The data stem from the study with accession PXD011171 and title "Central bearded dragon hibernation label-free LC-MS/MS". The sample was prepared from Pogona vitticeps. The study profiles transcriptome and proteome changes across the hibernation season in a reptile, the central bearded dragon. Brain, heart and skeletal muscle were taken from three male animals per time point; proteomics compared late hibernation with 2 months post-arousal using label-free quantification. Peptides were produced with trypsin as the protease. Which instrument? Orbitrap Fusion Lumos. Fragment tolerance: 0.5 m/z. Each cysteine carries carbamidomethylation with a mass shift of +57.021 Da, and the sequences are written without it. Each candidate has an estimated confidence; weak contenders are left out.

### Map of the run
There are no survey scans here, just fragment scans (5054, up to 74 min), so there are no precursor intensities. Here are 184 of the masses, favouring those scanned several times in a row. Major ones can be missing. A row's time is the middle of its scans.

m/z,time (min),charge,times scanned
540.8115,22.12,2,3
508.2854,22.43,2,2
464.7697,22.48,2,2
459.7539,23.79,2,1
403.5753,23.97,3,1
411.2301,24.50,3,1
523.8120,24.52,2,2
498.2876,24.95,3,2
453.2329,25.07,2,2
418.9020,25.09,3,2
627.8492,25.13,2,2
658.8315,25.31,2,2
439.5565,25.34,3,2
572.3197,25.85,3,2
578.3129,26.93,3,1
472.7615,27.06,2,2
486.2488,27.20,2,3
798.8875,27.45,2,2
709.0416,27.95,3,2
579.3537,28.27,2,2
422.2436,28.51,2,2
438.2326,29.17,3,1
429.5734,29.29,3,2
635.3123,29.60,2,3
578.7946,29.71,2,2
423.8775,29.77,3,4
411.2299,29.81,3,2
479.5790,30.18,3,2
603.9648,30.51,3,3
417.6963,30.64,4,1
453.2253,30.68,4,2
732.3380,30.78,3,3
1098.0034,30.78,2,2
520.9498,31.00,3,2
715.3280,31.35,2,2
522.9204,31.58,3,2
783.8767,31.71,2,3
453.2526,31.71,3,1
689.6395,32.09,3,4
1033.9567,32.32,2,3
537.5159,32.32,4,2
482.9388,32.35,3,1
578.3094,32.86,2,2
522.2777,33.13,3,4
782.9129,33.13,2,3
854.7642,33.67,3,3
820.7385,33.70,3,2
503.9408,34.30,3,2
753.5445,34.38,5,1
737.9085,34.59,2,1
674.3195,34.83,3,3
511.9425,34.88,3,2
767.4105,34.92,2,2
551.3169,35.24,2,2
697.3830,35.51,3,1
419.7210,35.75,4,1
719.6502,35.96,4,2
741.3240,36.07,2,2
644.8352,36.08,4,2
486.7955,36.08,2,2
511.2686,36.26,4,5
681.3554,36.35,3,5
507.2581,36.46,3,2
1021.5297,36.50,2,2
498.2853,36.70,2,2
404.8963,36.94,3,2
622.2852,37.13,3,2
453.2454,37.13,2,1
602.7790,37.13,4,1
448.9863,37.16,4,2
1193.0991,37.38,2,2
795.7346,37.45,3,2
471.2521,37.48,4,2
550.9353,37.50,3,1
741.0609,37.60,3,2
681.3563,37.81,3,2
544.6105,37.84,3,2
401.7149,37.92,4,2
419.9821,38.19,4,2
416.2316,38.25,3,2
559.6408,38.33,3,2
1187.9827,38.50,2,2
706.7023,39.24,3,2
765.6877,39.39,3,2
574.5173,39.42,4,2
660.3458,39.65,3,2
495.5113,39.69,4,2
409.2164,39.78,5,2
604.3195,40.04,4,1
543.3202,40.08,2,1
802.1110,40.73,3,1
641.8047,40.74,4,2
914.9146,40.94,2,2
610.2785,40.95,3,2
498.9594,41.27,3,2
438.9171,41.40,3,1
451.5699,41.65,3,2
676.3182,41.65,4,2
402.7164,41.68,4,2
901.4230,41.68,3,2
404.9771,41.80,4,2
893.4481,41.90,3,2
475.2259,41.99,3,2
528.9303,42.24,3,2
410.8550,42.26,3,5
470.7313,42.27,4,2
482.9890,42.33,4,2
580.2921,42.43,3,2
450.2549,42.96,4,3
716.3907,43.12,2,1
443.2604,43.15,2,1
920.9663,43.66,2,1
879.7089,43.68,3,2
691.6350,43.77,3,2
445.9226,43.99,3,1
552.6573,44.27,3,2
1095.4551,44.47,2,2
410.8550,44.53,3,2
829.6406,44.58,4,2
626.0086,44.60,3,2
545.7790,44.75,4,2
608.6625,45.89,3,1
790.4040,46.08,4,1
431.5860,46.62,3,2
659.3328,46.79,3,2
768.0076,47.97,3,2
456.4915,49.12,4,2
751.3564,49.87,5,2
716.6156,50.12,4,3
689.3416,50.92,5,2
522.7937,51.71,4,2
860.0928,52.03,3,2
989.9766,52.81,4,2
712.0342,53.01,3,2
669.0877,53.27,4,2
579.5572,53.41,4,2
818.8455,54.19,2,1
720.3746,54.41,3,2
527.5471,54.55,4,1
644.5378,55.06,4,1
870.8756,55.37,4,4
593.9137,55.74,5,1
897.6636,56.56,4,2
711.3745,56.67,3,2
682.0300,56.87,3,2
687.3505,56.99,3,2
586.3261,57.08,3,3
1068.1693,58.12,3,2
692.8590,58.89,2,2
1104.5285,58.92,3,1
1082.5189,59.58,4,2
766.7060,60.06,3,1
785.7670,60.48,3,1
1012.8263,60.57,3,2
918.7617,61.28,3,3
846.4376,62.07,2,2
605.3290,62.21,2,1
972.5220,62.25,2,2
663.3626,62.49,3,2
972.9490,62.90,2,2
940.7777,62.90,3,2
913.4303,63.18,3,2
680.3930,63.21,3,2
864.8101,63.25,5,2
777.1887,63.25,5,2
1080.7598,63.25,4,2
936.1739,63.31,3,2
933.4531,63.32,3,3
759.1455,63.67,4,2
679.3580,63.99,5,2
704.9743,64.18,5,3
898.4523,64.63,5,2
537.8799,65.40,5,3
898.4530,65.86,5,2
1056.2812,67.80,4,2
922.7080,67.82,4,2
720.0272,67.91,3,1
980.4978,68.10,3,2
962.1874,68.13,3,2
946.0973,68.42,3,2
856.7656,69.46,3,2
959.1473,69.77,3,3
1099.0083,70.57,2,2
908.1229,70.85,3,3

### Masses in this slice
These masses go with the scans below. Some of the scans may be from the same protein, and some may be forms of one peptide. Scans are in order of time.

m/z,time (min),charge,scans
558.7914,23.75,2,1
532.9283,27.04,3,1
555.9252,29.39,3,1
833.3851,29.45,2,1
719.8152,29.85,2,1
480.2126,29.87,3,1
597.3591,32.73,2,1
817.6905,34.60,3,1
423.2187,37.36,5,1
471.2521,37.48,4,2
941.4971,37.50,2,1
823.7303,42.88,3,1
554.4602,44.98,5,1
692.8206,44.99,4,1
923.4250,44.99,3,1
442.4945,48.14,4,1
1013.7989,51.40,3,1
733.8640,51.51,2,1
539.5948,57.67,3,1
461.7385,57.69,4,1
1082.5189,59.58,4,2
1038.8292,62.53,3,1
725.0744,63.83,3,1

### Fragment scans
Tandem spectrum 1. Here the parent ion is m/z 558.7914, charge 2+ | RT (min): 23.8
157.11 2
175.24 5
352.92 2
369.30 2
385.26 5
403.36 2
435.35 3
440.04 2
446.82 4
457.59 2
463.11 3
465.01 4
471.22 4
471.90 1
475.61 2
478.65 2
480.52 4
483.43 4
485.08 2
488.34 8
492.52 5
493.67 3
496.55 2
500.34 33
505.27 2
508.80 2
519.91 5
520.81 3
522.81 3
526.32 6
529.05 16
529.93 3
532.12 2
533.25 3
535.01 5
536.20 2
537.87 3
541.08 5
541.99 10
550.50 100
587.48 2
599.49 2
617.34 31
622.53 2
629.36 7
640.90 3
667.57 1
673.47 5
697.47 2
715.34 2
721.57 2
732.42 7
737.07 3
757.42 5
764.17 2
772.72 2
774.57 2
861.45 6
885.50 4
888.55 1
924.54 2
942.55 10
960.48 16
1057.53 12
Peptide call: RVEDEQKGR (prob. 0.99)
Source protein: Ankyrin-2 isoform X3 (ANK2, A0ABM5GJK0)
Peak annotations:
175.24,y1
385.26,b3
488.34,y4
500.34,b4
617.34,y5
629.36,b5
732.42,y6
757.42,b6
861.45,y7
885.50,b7
924.54,b8-H2O
942.55,b8
960.48,y8

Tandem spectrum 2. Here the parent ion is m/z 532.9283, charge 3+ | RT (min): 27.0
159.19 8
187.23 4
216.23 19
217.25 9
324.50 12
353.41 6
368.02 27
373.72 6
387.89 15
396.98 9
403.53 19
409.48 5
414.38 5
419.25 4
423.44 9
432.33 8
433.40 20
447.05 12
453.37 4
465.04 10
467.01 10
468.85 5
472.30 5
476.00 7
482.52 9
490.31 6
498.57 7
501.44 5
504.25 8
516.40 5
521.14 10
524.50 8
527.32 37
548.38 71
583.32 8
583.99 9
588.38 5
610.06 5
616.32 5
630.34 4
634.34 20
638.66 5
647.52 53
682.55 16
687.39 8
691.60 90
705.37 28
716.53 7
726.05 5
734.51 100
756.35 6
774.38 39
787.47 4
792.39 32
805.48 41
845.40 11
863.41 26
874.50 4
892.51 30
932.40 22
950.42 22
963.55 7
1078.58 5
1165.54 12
Peptide call: SKSESDASASVDSKAK (prob. 0.99)
Source protein: Ankyrin-2 isoform X3 (ANK2, A0ABM5GJK0)
Peak annotations:
216.23,b2
324.50,y6^2
353.41,b7^2
368.02,y7^2
387.89,b8-H2O^2
396.98,b8^2
403.53,y8^2
423.44,b9-H2O^2
433.40,y4
447.05,y9^2
467.01,b10-H2O^2
476.00,b10^2
482.52,y10^2
516.40,b11-H2O^2
527.32,prec-H2O^3
548.38,y5
616.32,b6-H2O
630.34,y6-NH3
634.34,b6
647.52,y6
682.55,y14-H2O^2
687.39,b7-H2O
691.60,y14^2
705.37,b7
716.53,y7-H2O
726.05,b15^2
734.51,y7
774.38,b8-H2O
787.47,y8-H2O
792.39,b8
805.48,y8
845.40,b9-H2O
863.41,b9
874.50,y9-H2O
892.51,y9
950.42,b10
963.55,y10
1078.58,y11
1165.54,y12

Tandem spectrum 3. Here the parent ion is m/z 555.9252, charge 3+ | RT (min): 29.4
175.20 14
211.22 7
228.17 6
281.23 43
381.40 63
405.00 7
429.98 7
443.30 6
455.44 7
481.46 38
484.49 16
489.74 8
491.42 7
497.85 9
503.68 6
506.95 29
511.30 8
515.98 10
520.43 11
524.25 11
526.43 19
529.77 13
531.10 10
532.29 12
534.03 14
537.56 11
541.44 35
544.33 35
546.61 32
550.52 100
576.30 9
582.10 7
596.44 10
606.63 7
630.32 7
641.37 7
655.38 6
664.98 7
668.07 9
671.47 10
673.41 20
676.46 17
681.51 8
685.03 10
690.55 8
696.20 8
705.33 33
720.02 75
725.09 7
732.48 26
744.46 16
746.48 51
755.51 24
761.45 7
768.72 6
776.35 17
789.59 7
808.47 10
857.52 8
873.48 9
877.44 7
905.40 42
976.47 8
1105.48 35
Peptide call: ARSCTEAEAETRER (prob. 0.99)
Source protein: Ankyrin-2 isoform X3 (ANK2, A0ABM5GJK0)
Peak annotations:
175.20,y1
211.22,b2-NH3
228.17,b2
281.23,y4^2
381.40,y6^2
443.30,y3-NH3
481.46,y8^2
532.29,y13^3
544.33,b10-H2O^2 or y4-NH3
576.30,b5
596.44,y10^2
676.46,y11^2
705.33,b6
720.02,y12^2
744.46,y6-NH3
746.48,b13^2
761.45,y6
776.35,b7
905.40,b8
976.47,b9
1105.48,b10

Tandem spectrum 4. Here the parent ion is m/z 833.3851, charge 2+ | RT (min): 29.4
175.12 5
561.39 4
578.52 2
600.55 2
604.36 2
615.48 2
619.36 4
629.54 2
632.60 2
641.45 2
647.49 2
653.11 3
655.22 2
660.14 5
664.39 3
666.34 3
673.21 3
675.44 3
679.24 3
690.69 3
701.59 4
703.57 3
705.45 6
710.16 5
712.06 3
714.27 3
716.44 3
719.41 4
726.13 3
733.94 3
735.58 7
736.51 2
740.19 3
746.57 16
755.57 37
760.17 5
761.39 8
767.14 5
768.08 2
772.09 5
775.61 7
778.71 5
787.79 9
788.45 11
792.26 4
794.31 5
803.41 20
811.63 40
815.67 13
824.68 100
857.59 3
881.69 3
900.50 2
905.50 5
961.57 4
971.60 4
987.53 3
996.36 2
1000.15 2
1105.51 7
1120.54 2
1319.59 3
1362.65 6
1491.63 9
The same neutral mass as scan 3, at another charge and at about the same time. Shared peaks include scan 3's b6, b8, b10, b13^2, y1 and y6.
Peptide call: ARSCTEAEAETRER (prob. 0.99)
Source protein: Ankyrin-2 isoform X3 (ANK2, A0ABM5GJK0)
Peak annotations:
175.12,y1
561.39,y4
705.45,b6
746.57,b13^2
761.39,y6
824.68,prec-H2O^2
905.50,b8
961.57,y8
1105.51,b10
1362.65,b12
1491.63,b13

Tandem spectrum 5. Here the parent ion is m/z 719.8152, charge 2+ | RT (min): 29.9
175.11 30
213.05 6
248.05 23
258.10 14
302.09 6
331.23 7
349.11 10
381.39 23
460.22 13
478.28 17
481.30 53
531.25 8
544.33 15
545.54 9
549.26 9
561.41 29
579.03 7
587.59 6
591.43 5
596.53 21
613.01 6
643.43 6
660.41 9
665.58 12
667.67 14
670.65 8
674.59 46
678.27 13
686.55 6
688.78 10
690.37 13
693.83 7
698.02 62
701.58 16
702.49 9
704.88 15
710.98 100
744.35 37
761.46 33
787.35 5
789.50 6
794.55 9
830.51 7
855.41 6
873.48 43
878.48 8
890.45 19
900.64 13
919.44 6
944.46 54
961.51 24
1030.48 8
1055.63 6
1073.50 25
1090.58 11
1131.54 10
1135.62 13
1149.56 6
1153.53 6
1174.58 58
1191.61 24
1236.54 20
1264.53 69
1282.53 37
Compared with scan 3, the neutral mass is about 227.14 Da lighter. The peaks in common include that scan's y1, y6, y6^2, y8^2 and y10^2. Shifted by that mass: scan 3's b5 to 349.11 (b3 here), b6 to 478.28 (b4 here), b7 to 549.26 (b5 here), b8 to 678.27 (b6 here), b10 to 878.48 (b8 here).
Peptide call: SCTEAEAETRER (prob. 0.99)
Source protein: Ankyrin-2 isoform X3 (ANK2, A0ABM5GJK0)
Peak annotations:
175.11,y1
248.05,b2
331.23,b3-H2O
349.11,b3
381.39,y6^2
460.22,b4-H2O or y3
478.28,b4
481.30,y8^2
531.25,b5-H2O
544.33,y4-NH3
549.26,b5
561.41,y4
596.53,y10^2
678.27,b6
690.37,y5
710.98,prec-H2O^2
744.35,y6-NH3
761.46,y6
873.48,y7-NH3
878.48,b8
890.45,y7
944.46,y8-NH3
961.51,y8
1073.50,y9-NH3
1090.58,y9
1135.62,b10
1174.58,y10-NH3
1191.61,y10
1236.54,a11
1264.53,b11

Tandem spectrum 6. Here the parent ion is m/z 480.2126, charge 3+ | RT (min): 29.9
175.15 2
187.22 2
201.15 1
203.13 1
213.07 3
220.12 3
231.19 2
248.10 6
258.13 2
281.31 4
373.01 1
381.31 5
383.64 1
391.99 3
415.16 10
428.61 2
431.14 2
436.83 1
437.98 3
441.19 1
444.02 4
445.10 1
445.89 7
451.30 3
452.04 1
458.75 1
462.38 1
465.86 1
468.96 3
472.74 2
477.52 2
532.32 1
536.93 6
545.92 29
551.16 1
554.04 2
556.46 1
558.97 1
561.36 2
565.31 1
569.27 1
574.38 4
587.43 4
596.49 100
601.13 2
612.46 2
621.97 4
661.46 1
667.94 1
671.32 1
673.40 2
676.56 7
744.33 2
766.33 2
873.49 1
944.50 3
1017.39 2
The same neutral mass as scan 5, at another charge and at about the same time. The peaks in common include scan 5's b2, y6^2 and y10^2.
Peptide call: SCTEAEAETRER (prob. 0.99)
Source protein: Ankyrin-2 isoform X3 (ANK2, A0ABM5GJK0)
Peak annotations:
220.12,a2
248.10,b2
281.31,y4^2
381.31,y6^2
445.89,y7^2
451.30,y11^3
536.93,y9-H2O^2
545.92,y9^2
587.43,y10-H2O^2
596.49,y10^2
676.56,y11^2
744.33,y6-NH3
944.50,y8-NH3

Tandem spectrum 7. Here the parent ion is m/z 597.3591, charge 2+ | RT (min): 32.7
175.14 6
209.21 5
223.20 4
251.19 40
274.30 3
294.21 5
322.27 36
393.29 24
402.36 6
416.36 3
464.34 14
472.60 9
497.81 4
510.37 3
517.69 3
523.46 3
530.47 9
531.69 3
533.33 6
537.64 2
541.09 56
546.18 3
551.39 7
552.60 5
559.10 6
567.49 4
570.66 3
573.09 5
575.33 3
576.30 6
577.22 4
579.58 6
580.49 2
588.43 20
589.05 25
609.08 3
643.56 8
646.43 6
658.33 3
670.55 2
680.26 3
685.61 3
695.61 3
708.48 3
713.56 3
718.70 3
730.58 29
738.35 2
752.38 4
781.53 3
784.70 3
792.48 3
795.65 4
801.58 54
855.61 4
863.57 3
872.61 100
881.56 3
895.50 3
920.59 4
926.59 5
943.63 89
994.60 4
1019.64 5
Peptide call: [+42.0106]-AHAAASIKKVR (prob. 0.99)
Source protein: Ankyrin-2 isoform X3 (ANK2, A0ABM5GJK0)
Peak annotations:
175.14,y1
223.20,a2
251.19,b2
274.30,y2
294.21,a3
322.27,b3
393.29,b4
402.36,y3
464.34,b5
472.60,y9^2
530.47,y4
533.33,b6-H2O
541.09,y10^2
551.39,b6
588.43,prec-H2O^2
643.56,y5
646.43,b7-H2O
713.56,y6-NH3
730.58,y6
792.48,b8
801.58,y7
855.61,y8-NH3
872.61,y8
920.59,b9
943.63,y9
1019.64,b10

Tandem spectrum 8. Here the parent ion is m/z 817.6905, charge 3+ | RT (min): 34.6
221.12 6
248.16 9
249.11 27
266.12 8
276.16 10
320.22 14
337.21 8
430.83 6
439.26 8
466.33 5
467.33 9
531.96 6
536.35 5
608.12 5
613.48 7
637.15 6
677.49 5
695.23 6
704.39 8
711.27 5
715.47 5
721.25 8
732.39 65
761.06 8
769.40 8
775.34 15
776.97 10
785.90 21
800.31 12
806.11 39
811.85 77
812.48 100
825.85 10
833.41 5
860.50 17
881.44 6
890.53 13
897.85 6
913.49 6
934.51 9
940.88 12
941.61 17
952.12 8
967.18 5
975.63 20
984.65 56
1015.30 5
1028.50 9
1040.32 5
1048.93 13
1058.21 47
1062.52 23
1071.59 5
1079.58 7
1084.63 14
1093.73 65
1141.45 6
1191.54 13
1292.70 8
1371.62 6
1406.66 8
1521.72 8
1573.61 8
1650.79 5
Peptide call: QHAFSTEEDNTESDKPTEETR (prob. 0.99)
Source protein: Ankyrin-2 isoform X3 (ANK2, A0ABM5GJK0)
Peak annotations:
248.16,b2-H2O
249.11,b2-NH3
266.12,b2
276.16,y2
320.22,b3-NH3
337.21,b3
430.83,y7^2
531.96,y9^2
732.39,y6
775.34,y20^3
811.85,prec-H2O^3
825.85,y14^2
860.50,y7
881.44,y15-H2O^2
890.53,y15^2
913.49,b8-NH3
940.88,y16^2
975.63,y8 or y17-H2O^2
984.65,y17^2
1028.50,b9-NH3
1048.93,y18-H2O^2
1058.21,y18^2
1062.52,y9
1079.58,b19-H2O^2
1084.63,y19-H2O^2
1093.73,y19^2
1141.45,b10-H2O
1191.54,y10
1292.70,y11
1371.62,b12-H2O
1406.66,y12
1521.72,y13
1573.61,b14-H2O
1650.79,y14

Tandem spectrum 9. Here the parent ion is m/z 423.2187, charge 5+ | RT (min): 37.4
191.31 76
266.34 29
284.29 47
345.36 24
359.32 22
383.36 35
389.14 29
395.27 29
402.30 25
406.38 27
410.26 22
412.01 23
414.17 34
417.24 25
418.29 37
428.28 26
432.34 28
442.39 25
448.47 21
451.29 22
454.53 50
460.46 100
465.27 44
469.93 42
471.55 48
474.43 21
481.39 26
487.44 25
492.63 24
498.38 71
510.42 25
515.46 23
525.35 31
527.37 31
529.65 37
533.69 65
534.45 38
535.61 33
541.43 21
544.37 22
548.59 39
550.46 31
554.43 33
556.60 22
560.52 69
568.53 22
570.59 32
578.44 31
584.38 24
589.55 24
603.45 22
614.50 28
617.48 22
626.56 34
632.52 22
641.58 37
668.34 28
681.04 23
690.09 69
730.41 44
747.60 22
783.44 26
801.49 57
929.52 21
Peptide call: AFQSGQDPSKHKAGLFEHK (prob. 0.95)
Source protein: Ankyrin-2 isoform X3 (ANK2, A0ABM5GJK0)
Peak annotations:
191.31,a2
284.29,y2
395.27,y3-H2O or b11^3
417.24,b4-NH3
428.28,y11^3
533.69,y9^2
560.52,y4 or y15^3
641.58,y11^2
690.09,y12^2
730.41,y6
747.60,y13^2
783.44,y7-H2O
801.49,y7
929.52,y8

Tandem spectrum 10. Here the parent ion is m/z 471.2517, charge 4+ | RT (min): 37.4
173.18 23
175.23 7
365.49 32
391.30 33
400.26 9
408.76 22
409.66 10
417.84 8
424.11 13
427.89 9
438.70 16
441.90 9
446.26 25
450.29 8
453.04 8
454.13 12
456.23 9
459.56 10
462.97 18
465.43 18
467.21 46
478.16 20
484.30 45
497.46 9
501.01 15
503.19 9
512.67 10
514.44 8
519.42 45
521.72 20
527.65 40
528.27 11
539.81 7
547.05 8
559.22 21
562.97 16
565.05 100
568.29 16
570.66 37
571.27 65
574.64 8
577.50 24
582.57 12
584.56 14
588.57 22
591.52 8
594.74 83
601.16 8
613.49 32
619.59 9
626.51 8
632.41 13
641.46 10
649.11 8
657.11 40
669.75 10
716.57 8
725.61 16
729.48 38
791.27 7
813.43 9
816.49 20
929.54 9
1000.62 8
Peptide call: TAEMHSPKALSPIKSER (prob. 0.99)
Source protein: Ankyrin-2 isoform X3 (ANK2, A0ABM5GJK0)
Peak annotations:
173.18,b2
175.23,y1
365.49,y6^2
391.30,y3
408.76,y7^2
417.84,b12^3
441.90,b8^2
465.43,y8^2
467.21,prec-H2O^4
484.30,y13^3
501.01,y9^2
519.42,y4
565.05,y10^2
577.50,b11^2
594.74,y16^3
613.49,y11^2
632.41,y5
657.11,y12^2
725.61,y13^2
729.48,y6
791.27,y14^2
816.49,y7
929.54,y8
1000.62,y9

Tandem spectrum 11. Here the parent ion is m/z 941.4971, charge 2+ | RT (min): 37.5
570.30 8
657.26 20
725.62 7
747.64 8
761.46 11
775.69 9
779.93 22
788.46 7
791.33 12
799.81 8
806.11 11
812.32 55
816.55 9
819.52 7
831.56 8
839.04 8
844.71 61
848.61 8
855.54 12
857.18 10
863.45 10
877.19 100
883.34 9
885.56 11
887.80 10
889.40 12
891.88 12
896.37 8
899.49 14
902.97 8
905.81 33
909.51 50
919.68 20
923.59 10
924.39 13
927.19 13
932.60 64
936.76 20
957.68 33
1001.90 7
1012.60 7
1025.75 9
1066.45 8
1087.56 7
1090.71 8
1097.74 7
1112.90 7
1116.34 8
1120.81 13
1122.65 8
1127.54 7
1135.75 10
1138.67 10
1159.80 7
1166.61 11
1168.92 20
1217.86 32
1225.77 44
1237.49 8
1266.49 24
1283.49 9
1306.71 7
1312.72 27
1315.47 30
Peptide call: TAEMHSPKALSPIKSER (prob. 0.90)
Source protein: Ankyrin-2 isoform X3 (ANK2, A0ABM5GJK0)
Peak annotations:
570.30,b5
657.26,b6
725.62,y13^2
816.55,y7
855.54,y15^2
932.60,prec-H2O^2
1066.45,b10
1225.77,y11
1312.72,y12

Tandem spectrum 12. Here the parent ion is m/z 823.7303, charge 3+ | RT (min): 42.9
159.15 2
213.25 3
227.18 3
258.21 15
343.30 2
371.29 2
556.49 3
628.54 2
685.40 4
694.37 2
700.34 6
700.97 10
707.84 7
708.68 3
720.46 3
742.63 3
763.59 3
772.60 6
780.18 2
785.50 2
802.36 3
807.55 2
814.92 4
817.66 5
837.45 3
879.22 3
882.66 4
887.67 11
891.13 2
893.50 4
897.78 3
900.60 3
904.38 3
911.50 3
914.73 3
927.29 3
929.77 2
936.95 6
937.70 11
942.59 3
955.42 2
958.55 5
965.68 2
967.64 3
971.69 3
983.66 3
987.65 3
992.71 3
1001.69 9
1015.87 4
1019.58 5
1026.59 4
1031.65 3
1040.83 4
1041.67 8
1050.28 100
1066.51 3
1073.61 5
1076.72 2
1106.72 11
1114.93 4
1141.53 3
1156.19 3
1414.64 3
Peptide call: SAVIPEVTEEPEDDSEGEPKRR (prob. 0.99)
Source protein: Ankyrin-2 isoform X3 (ANK2, A0ABM5GJK0)
Peak annotations:
159.15,b2
258.21,b3
371.29,b4
556.49,y4
685.40,y5
707.84,y12^2
742.63,y6
772.60,y13^2
887.67,y15^2
936.95,y16^2
958.55,y8
1001.69,y17^2
1050.28,y18^2
1073.61,y9
1106.72,y19^2
1156.19,y20^2
1414.64,y12

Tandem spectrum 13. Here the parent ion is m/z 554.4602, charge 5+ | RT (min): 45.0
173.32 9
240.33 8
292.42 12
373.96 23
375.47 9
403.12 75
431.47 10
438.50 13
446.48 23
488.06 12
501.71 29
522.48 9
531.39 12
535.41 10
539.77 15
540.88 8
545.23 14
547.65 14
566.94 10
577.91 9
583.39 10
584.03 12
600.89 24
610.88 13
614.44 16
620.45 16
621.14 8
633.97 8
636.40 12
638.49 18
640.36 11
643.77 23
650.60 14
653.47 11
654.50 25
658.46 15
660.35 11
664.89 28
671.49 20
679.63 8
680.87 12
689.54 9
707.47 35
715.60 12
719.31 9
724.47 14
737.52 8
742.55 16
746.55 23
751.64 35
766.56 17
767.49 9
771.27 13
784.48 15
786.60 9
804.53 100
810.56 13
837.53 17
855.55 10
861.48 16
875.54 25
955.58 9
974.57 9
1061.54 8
Peptide call: LSEKCDSSLEKDEDASLDYHAISR (prob. 0.99)
Source protein: Ankyrin-2 isoform X3 (ANK2, A0ABM5GJK0)
Peak annotations:
173.32,a2
292.42,y5^2
373.96,y6^2
375.47,y3
431.47,y7^2
446.48,y4
488.06,y8^2
583.39,y5
746.55,y6 or y13^2
861.48,y7
974.57,y8
1061.54,y9

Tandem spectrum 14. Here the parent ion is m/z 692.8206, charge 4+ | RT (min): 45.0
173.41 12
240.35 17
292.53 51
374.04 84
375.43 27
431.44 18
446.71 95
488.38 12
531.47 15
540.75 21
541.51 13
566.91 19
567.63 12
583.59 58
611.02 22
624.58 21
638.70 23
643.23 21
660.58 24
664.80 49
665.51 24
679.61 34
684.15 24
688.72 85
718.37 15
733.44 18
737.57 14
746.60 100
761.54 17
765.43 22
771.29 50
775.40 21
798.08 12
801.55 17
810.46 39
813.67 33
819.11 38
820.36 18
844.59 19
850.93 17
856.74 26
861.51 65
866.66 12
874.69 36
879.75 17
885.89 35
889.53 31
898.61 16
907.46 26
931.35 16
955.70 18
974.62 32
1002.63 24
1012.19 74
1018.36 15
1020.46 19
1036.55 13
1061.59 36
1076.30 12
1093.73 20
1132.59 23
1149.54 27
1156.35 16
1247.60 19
Same neutral mass as scan 13, in a different charge state and at about the same time. Recurring here: that scan's y3, y5, y5^2, y6^2, y7, y7^2, y8 and y9.
Peptide call: LSEKCDSSLEKDEDASLDYHAISR (prob. 0.99)
Source protein: Ankyrin-2 isoform X3 (ANK2, A0ABM5GJK0)
Peak annotations:
292.53,y5^2
374.04,y6^2
375.43,y3
431.44,y7^2
531.47,y9^2
583.59,y5
624.58,y11^2
679.61,y18^3
733.44,b6
737.57,y13-H2O^2
746.60,y6 or y13^2
761.54,b13^2
771.29,y20^3
775.40,b20^3
810.46,y14^2
819.11,b14^2
820.36,b7
844.59,y7-NH3
861.51,y7
885.89,y23^3
907.46,b8
974.62,y8
1002.63,b9-H2O
1012.19,b18^2
1020.46,b9
1061.59,y9
1076.30,y19^2
1093.73,b19^2
1132.59,y10
1149.54,b10
1156.35,y20^2
1247.60,y11

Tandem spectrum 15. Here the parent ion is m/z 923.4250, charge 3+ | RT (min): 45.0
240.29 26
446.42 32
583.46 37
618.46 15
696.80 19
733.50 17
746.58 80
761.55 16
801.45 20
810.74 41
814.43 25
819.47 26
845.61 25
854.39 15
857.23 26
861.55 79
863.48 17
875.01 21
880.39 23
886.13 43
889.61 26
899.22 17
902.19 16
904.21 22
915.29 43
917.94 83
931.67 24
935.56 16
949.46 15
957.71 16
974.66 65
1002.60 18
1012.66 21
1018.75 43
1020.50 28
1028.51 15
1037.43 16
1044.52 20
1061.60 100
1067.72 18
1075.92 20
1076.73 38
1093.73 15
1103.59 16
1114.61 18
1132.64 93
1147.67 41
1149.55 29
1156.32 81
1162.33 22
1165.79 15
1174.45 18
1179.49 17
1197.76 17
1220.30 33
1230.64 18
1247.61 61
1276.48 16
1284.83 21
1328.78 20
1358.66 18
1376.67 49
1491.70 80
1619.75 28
The same neutral mass as scan 14, in a different charge state and at about the same time. Shared peaks include that scan's y8, y9, y10, y11, y14^2, y19^2, y20^2 and y23^3.
Peptide call: LSEKCDSSLEKDEDASLDYHAISR (prob. 0.99)
Source protein: Ankyrin-2 isoform X3 (ANK2, A0ABM5GJK0)
Peak annotations:
446.42,y4
583.46,y5
618.46,b5
696.80,b12^2
733.50,b6
746.58,y13^2 or y6
761.55,b13^2
801.45,y14-H2O^2
810.74,y14^2
845.61,b15-H2O^2
854.39,b15^2
861.55,y7
875.01,y15^2
886.13,y23^3
931.67,y16^2
974.66,y8
1002.60,b9-H2O
1018.75,y18^2
1020.50,b9
1044.52,y9-NH3
1061.60,y9
1075.92,y19^2
1093.73,b19^2
1114.61,y10-H2O
1132.64,y10
1149.55,b10
1156.32,y20^2
1162.33,b20^2
1197.76,b21^2
1220.30,y21^2
1230.64,y11-NH3
1247.61,y11
1284.83,y22^2
1358.66,y12-H2O
1376.67,y12
1491.70,y13
1619.75,y14 or b14-NH3

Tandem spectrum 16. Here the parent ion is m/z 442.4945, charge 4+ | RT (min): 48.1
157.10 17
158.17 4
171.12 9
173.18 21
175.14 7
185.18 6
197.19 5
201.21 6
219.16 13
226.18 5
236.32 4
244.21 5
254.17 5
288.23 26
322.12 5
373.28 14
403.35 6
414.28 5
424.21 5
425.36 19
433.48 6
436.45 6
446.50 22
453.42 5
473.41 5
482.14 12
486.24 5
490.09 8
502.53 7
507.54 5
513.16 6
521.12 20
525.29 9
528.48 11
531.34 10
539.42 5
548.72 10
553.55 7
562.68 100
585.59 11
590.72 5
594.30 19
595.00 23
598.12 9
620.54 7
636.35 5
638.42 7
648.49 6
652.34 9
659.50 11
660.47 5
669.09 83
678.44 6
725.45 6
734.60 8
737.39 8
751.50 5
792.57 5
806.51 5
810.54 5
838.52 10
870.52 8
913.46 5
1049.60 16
Peptide call: ALDMPDRLPVKQDIR (prob. 0.99)
Source protein: Ankyrin-2 isoform X3 (ANK2, A0ABM5GJK0)
Peak annotations:
157.10,a2 or y1-H2O
175.14,y1
185.18,b2
288.23,y2
403.35,y3
446.50,y11^3
490.09,y12^3
528.48,b5 or y13^3
531.34,y4
562.68,y9^2
620.54,y10^2
659.50,y5
660.47,y5 M+1
669.09,y11^2
734.60,y12^2
838.52,y7-NH3

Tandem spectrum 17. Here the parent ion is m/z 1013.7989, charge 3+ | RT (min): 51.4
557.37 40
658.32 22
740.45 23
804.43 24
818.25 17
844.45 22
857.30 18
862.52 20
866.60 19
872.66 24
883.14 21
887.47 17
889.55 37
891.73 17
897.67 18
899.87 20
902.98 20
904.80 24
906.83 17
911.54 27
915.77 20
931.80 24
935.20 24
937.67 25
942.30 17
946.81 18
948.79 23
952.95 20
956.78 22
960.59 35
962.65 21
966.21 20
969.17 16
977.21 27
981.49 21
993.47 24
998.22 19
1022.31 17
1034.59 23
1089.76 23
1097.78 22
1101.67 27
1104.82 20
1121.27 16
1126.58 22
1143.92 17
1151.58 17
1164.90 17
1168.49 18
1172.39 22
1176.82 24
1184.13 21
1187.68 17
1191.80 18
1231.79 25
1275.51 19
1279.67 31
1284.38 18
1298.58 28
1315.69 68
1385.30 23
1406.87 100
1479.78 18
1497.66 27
Peptide call: VQPPSPHLCNMDSSSSPEEAGFQPIEAK (prob. 0.90)
Source protein: Ankyrin-2 isoform X3 (ANK2, A0ABM5GJK0)
Peak annotations:
557.37,y5
889.55,y8
911.54,b17^2
960.59,y9
1089.76,y10
1104.82,b21^2
1315.69,y12
1406.87,y26^2

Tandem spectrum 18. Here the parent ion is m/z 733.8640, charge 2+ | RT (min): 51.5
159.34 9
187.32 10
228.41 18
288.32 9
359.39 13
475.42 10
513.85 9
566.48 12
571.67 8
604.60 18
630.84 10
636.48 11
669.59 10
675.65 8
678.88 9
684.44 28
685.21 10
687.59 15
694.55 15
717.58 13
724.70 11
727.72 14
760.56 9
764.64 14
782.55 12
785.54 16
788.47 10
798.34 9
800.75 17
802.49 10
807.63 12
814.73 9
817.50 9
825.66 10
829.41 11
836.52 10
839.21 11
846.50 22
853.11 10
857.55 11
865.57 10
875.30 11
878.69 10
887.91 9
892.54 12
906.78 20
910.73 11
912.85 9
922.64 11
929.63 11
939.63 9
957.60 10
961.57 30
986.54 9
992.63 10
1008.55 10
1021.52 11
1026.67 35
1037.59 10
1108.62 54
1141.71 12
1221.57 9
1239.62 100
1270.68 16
Peptide call: VKMFDELEQEAK (prob. 0.99)
Source protein: Ankyrin-2 isoform X3 (ANK2, A0ABM5GJK0)
Peak annotations:
228.41,b2
359.39,b3
475.42,y4
604.60,y5 or b5-NH3
684.44,y11^2
717.58,y6
846.50,y7 or b7-NH3
961.57,y8
992.63,b8
1108.62,y9
1239.62,y10

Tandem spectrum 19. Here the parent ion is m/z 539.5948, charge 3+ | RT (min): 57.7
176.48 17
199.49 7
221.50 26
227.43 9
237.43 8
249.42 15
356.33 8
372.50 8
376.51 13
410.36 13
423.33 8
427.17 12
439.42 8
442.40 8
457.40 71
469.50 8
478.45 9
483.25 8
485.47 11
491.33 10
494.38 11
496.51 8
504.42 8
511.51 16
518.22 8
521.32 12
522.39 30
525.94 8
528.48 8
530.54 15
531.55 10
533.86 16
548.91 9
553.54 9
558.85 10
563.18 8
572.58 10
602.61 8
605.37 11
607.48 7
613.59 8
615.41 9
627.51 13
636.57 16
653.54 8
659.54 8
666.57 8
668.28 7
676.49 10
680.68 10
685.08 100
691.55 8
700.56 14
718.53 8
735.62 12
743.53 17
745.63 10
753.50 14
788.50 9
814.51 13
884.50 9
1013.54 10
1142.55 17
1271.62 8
Peptide call: FTPEEEMFKMVTK (prob. 0.99)
Source protein: Ankyrin-2 isoform X3 (ANK2, A0ABM5GJK0)
Peak annotations:
478.45,y4
533.86,prec-H2O^3
636.57,y10^2
685.08,y11^2
735.62,y12^2
753.50,y6
884.50,y7
1013.54,y8
1142.55,y9
1271.62,y10

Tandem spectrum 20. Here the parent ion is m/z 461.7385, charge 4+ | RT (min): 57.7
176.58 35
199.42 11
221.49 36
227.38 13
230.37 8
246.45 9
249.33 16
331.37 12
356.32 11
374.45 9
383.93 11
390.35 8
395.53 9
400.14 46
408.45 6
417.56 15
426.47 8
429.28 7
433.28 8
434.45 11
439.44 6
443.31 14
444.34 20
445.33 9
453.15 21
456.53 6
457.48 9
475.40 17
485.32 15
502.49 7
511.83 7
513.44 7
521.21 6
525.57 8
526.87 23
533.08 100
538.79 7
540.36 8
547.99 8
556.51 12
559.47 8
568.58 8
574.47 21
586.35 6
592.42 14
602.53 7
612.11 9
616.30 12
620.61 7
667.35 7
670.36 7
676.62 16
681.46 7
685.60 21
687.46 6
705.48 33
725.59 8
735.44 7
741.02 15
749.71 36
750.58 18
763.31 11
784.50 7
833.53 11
Peptide call: FTPEEEMFKMVTKVK (prob. 0.99)
Source protein: Ankyrin-2 isoform X3 (ANK2, A0ABM5GJK0)
Peak annotations:
249.33,b2
356.32,y3-H2O
374.45,y3
417.56,y7^2
475.40,y4
533.08,y13^3
556.51,y9^2 or y5-H2O
574.47,y5
586.35,b5-H2O
676.62,b11-H2O^2 or y11-H2O^2
685.60,y11^2 or b11^2
687.46,y6-H2O
705.48,y6
749.71,y12^2
833.53,y7

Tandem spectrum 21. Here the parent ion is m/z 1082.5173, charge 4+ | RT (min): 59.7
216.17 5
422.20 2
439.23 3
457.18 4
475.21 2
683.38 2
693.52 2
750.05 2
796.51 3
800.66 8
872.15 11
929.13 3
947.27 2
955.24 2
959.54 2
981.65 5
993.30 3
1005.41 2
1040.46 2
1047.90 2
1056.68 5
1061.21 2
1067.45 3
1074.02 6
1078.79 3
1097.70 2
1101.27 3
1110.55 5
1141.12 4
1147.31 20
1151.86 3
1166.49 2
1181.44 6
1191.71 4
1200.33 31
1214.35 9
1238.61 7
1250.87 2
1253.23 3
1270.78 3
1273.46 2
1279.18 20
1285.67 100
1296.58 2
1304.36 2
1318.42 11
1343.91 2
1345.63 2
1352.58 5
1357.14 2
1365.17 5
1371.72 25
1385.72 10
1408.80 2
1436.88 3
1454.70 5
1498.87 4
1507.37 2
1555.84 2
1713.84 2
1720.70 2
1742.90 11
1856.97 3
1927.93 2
Peptide call: SQGTTPDTTPARTPTEEGTPTSEQNPFLFQEGKLFEMTR (prob. 0.99)
Source protein: Ankyrin-2 isoform X3 (ANK2, A0ABM5GJK0)
Peak annotations:
216.17,b2
457.18,b5-H2O
475.21,b5
683.38,y5
693.52,y11^2
796.51,y6
800.66,y20^3
872.15,y14^2
929.13,y15^2
981.65,y8
1040.46,b11-NH3
1101.27,y18^2
1110.55,y9
1147.31,y30^3
1151.86,y19^2
1200.33,y20^2
1214.35,y32^3
1238.61,y10
1250.87,y21^2
1279.18,y22^2
1296.58,b13-H2O
1343.91,y23^2
1371.72,y37^3
1385.72,y11
1498.87,y12
1507.37,y26^2
1742.90,y14
1856.97,y15

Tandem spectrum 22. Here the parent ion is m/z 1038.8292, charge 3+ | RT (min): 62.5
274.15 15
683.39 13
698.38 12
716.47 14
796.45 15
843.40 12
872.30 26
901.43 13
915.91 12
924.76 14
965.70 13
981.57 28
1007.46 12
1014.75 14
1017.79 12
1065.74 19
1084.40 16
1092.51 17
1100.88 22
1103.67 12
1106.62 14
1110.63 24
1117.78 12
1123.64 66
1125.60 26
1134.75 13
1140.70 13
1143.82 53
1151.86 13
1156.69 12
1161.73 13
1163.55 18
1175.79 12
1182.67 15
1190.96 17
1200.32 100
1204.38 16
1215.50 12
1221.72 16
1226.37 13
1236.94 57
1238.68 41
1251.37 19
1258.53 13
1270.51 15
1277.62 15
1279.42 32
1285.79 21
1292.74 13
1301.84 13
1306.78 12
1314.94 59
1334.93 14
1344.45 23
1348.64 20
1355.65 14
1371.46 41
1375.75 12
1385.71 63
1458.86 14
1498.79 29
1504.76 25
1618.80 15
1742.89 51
Compared with scan 21, the neutral mass is about 1212.57 Da lighter. The peaks in common include that scan's y10, y11, y12, y14, y14^2, y19^2, y20^2 and y22^2.
Peptide call: TPTEEGTPTSEQNPFLFQEGKLFEMTR (prob. 0.99)
Source protein: Ankyrin-2 isoform X3 (ANK2, A0ABM5GJK0)
Peak annotations:
683.39,y5
698.38,b7-H2O
716.47,b7
796.45,y6
872.30,y14^2
981.57,y8
1110.63,y9
1151.86,y19^2
1200.32,y20^2
1221.72,y10-NH3
1238.68,y10
1258.53,b12
1279.42,y22^2
1385.71,y11
1458.86,y25^2
1498.79,y12
1742.89,y14

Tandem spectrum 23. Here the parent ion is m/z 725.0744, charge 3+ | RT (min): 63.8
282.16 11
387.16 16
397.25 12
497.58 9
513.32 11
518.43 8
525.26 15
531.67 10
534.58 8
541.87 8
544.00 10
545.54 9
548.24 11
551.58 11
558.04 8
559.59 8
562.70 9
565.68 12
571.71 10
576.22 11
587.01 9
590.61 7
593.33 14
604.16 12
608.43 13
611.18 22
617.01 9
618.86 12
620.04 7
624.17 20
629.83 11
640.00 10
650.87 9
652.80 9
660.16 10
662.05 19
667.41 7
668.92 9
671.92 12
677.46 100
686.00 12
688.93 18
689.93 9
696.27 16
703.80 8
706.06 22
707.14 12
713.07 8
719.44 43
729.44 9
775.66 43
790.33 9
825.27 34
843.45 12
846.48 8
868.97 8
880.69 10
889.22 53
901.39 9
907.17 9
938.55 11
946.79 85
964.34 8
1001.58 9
Peptide call: SGHDQVVELLLERGAPLLAR (prob. 0.90)
Source protein: Ankyrin-2 isoform X3 (ANK2, A0ABM5GJK0)
Peak annotations:
282.16,b3
397.25,b4
525.26,b5
667.41,b19^3
677.46,y18^3
719.44,prec-H2O^3
775.66,y14^2
825.27,y15^2
889.22,y16^2
946.79,y17^2

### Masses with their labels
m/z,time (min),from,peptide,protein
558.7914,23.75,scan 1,RVEDEQKGR,ANK2
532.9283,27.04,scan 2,SKSESDASASVDSKAK,ANK2
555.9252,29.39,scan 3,ARSCTEAEAETRER,ANK2
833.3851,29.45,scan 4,ARSCTEAEAETRER,ANK2
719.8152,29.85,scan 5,SCTEAEAETRER,ANK2
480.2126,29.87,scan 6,SCTEAEAETRER,ANK2
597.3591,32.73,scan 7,[+42.0106]-AHAAASIKKVR,ANK2
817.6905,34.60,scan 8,QHAFSTEEDNTESDKPTEETR,ANK2
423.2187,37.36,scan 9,AFQSGQDPSKHKAGLFEHK,ANK2
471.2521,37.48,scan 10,TAEMHSPKALSPIKSER,ANK2
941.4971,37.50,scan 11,TAEMHSPKALSPIKSER,ANK2
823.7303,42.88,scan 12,SAVIPEVTEEPEDDSEGEPKRR,ANK2
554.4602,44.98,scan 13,LSEKCDSSLEKDEDASLDYHAISR,ANK2
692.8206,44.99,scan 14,LSEKCDSSLEKDEDASLDYHAISR,ANK2
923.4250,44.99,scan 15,LSEKCDSSLEKDEDASLDYHAISR,ANK2
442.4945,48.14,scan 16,ALDMPDRLPVKQDIR,ANK2
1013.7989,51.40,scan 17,VQPPSPHLCNMDSSSSPEEAGFQPIEAK,ANK2
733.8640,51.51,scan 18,VKMFDELEQEAK,ANK2
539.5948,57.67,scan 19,FTPEEEMFKMVTK,ANK2
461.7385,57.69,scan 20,FTPEEEMFKMVTKVK,ANK2
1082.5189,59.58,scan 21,SQGTTPDTTPARTPTEEGTPTSEQNPFLFQEGKLFEMTR,ANK2
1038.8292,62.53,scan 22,TPTEEGTPTSEQNPFLFQEGKLFEMTR,ANK2
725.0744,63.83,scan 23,SGHDQVVELLLERGAPLLAR,ANK2

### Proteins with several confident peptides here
- Scans 1, 2, 3, 4, 5, 6, 7, 8, 9, 10, 11, 12, 13, 14, 15, 16, 17, 18, 19, 20, 21, 22 and 23: 18 peptides of Ankyrin-2 isoform X3 (ANK2, A0ABM5GJK0). These scans cover residues 2-12, 322-341, 1828-1836, 1980-1998, 2254-2270, 2336-2359, 2518-2564, 2646-2694, 3063-3101, 3364-3394 and 3399-3412 of its 4127 residues.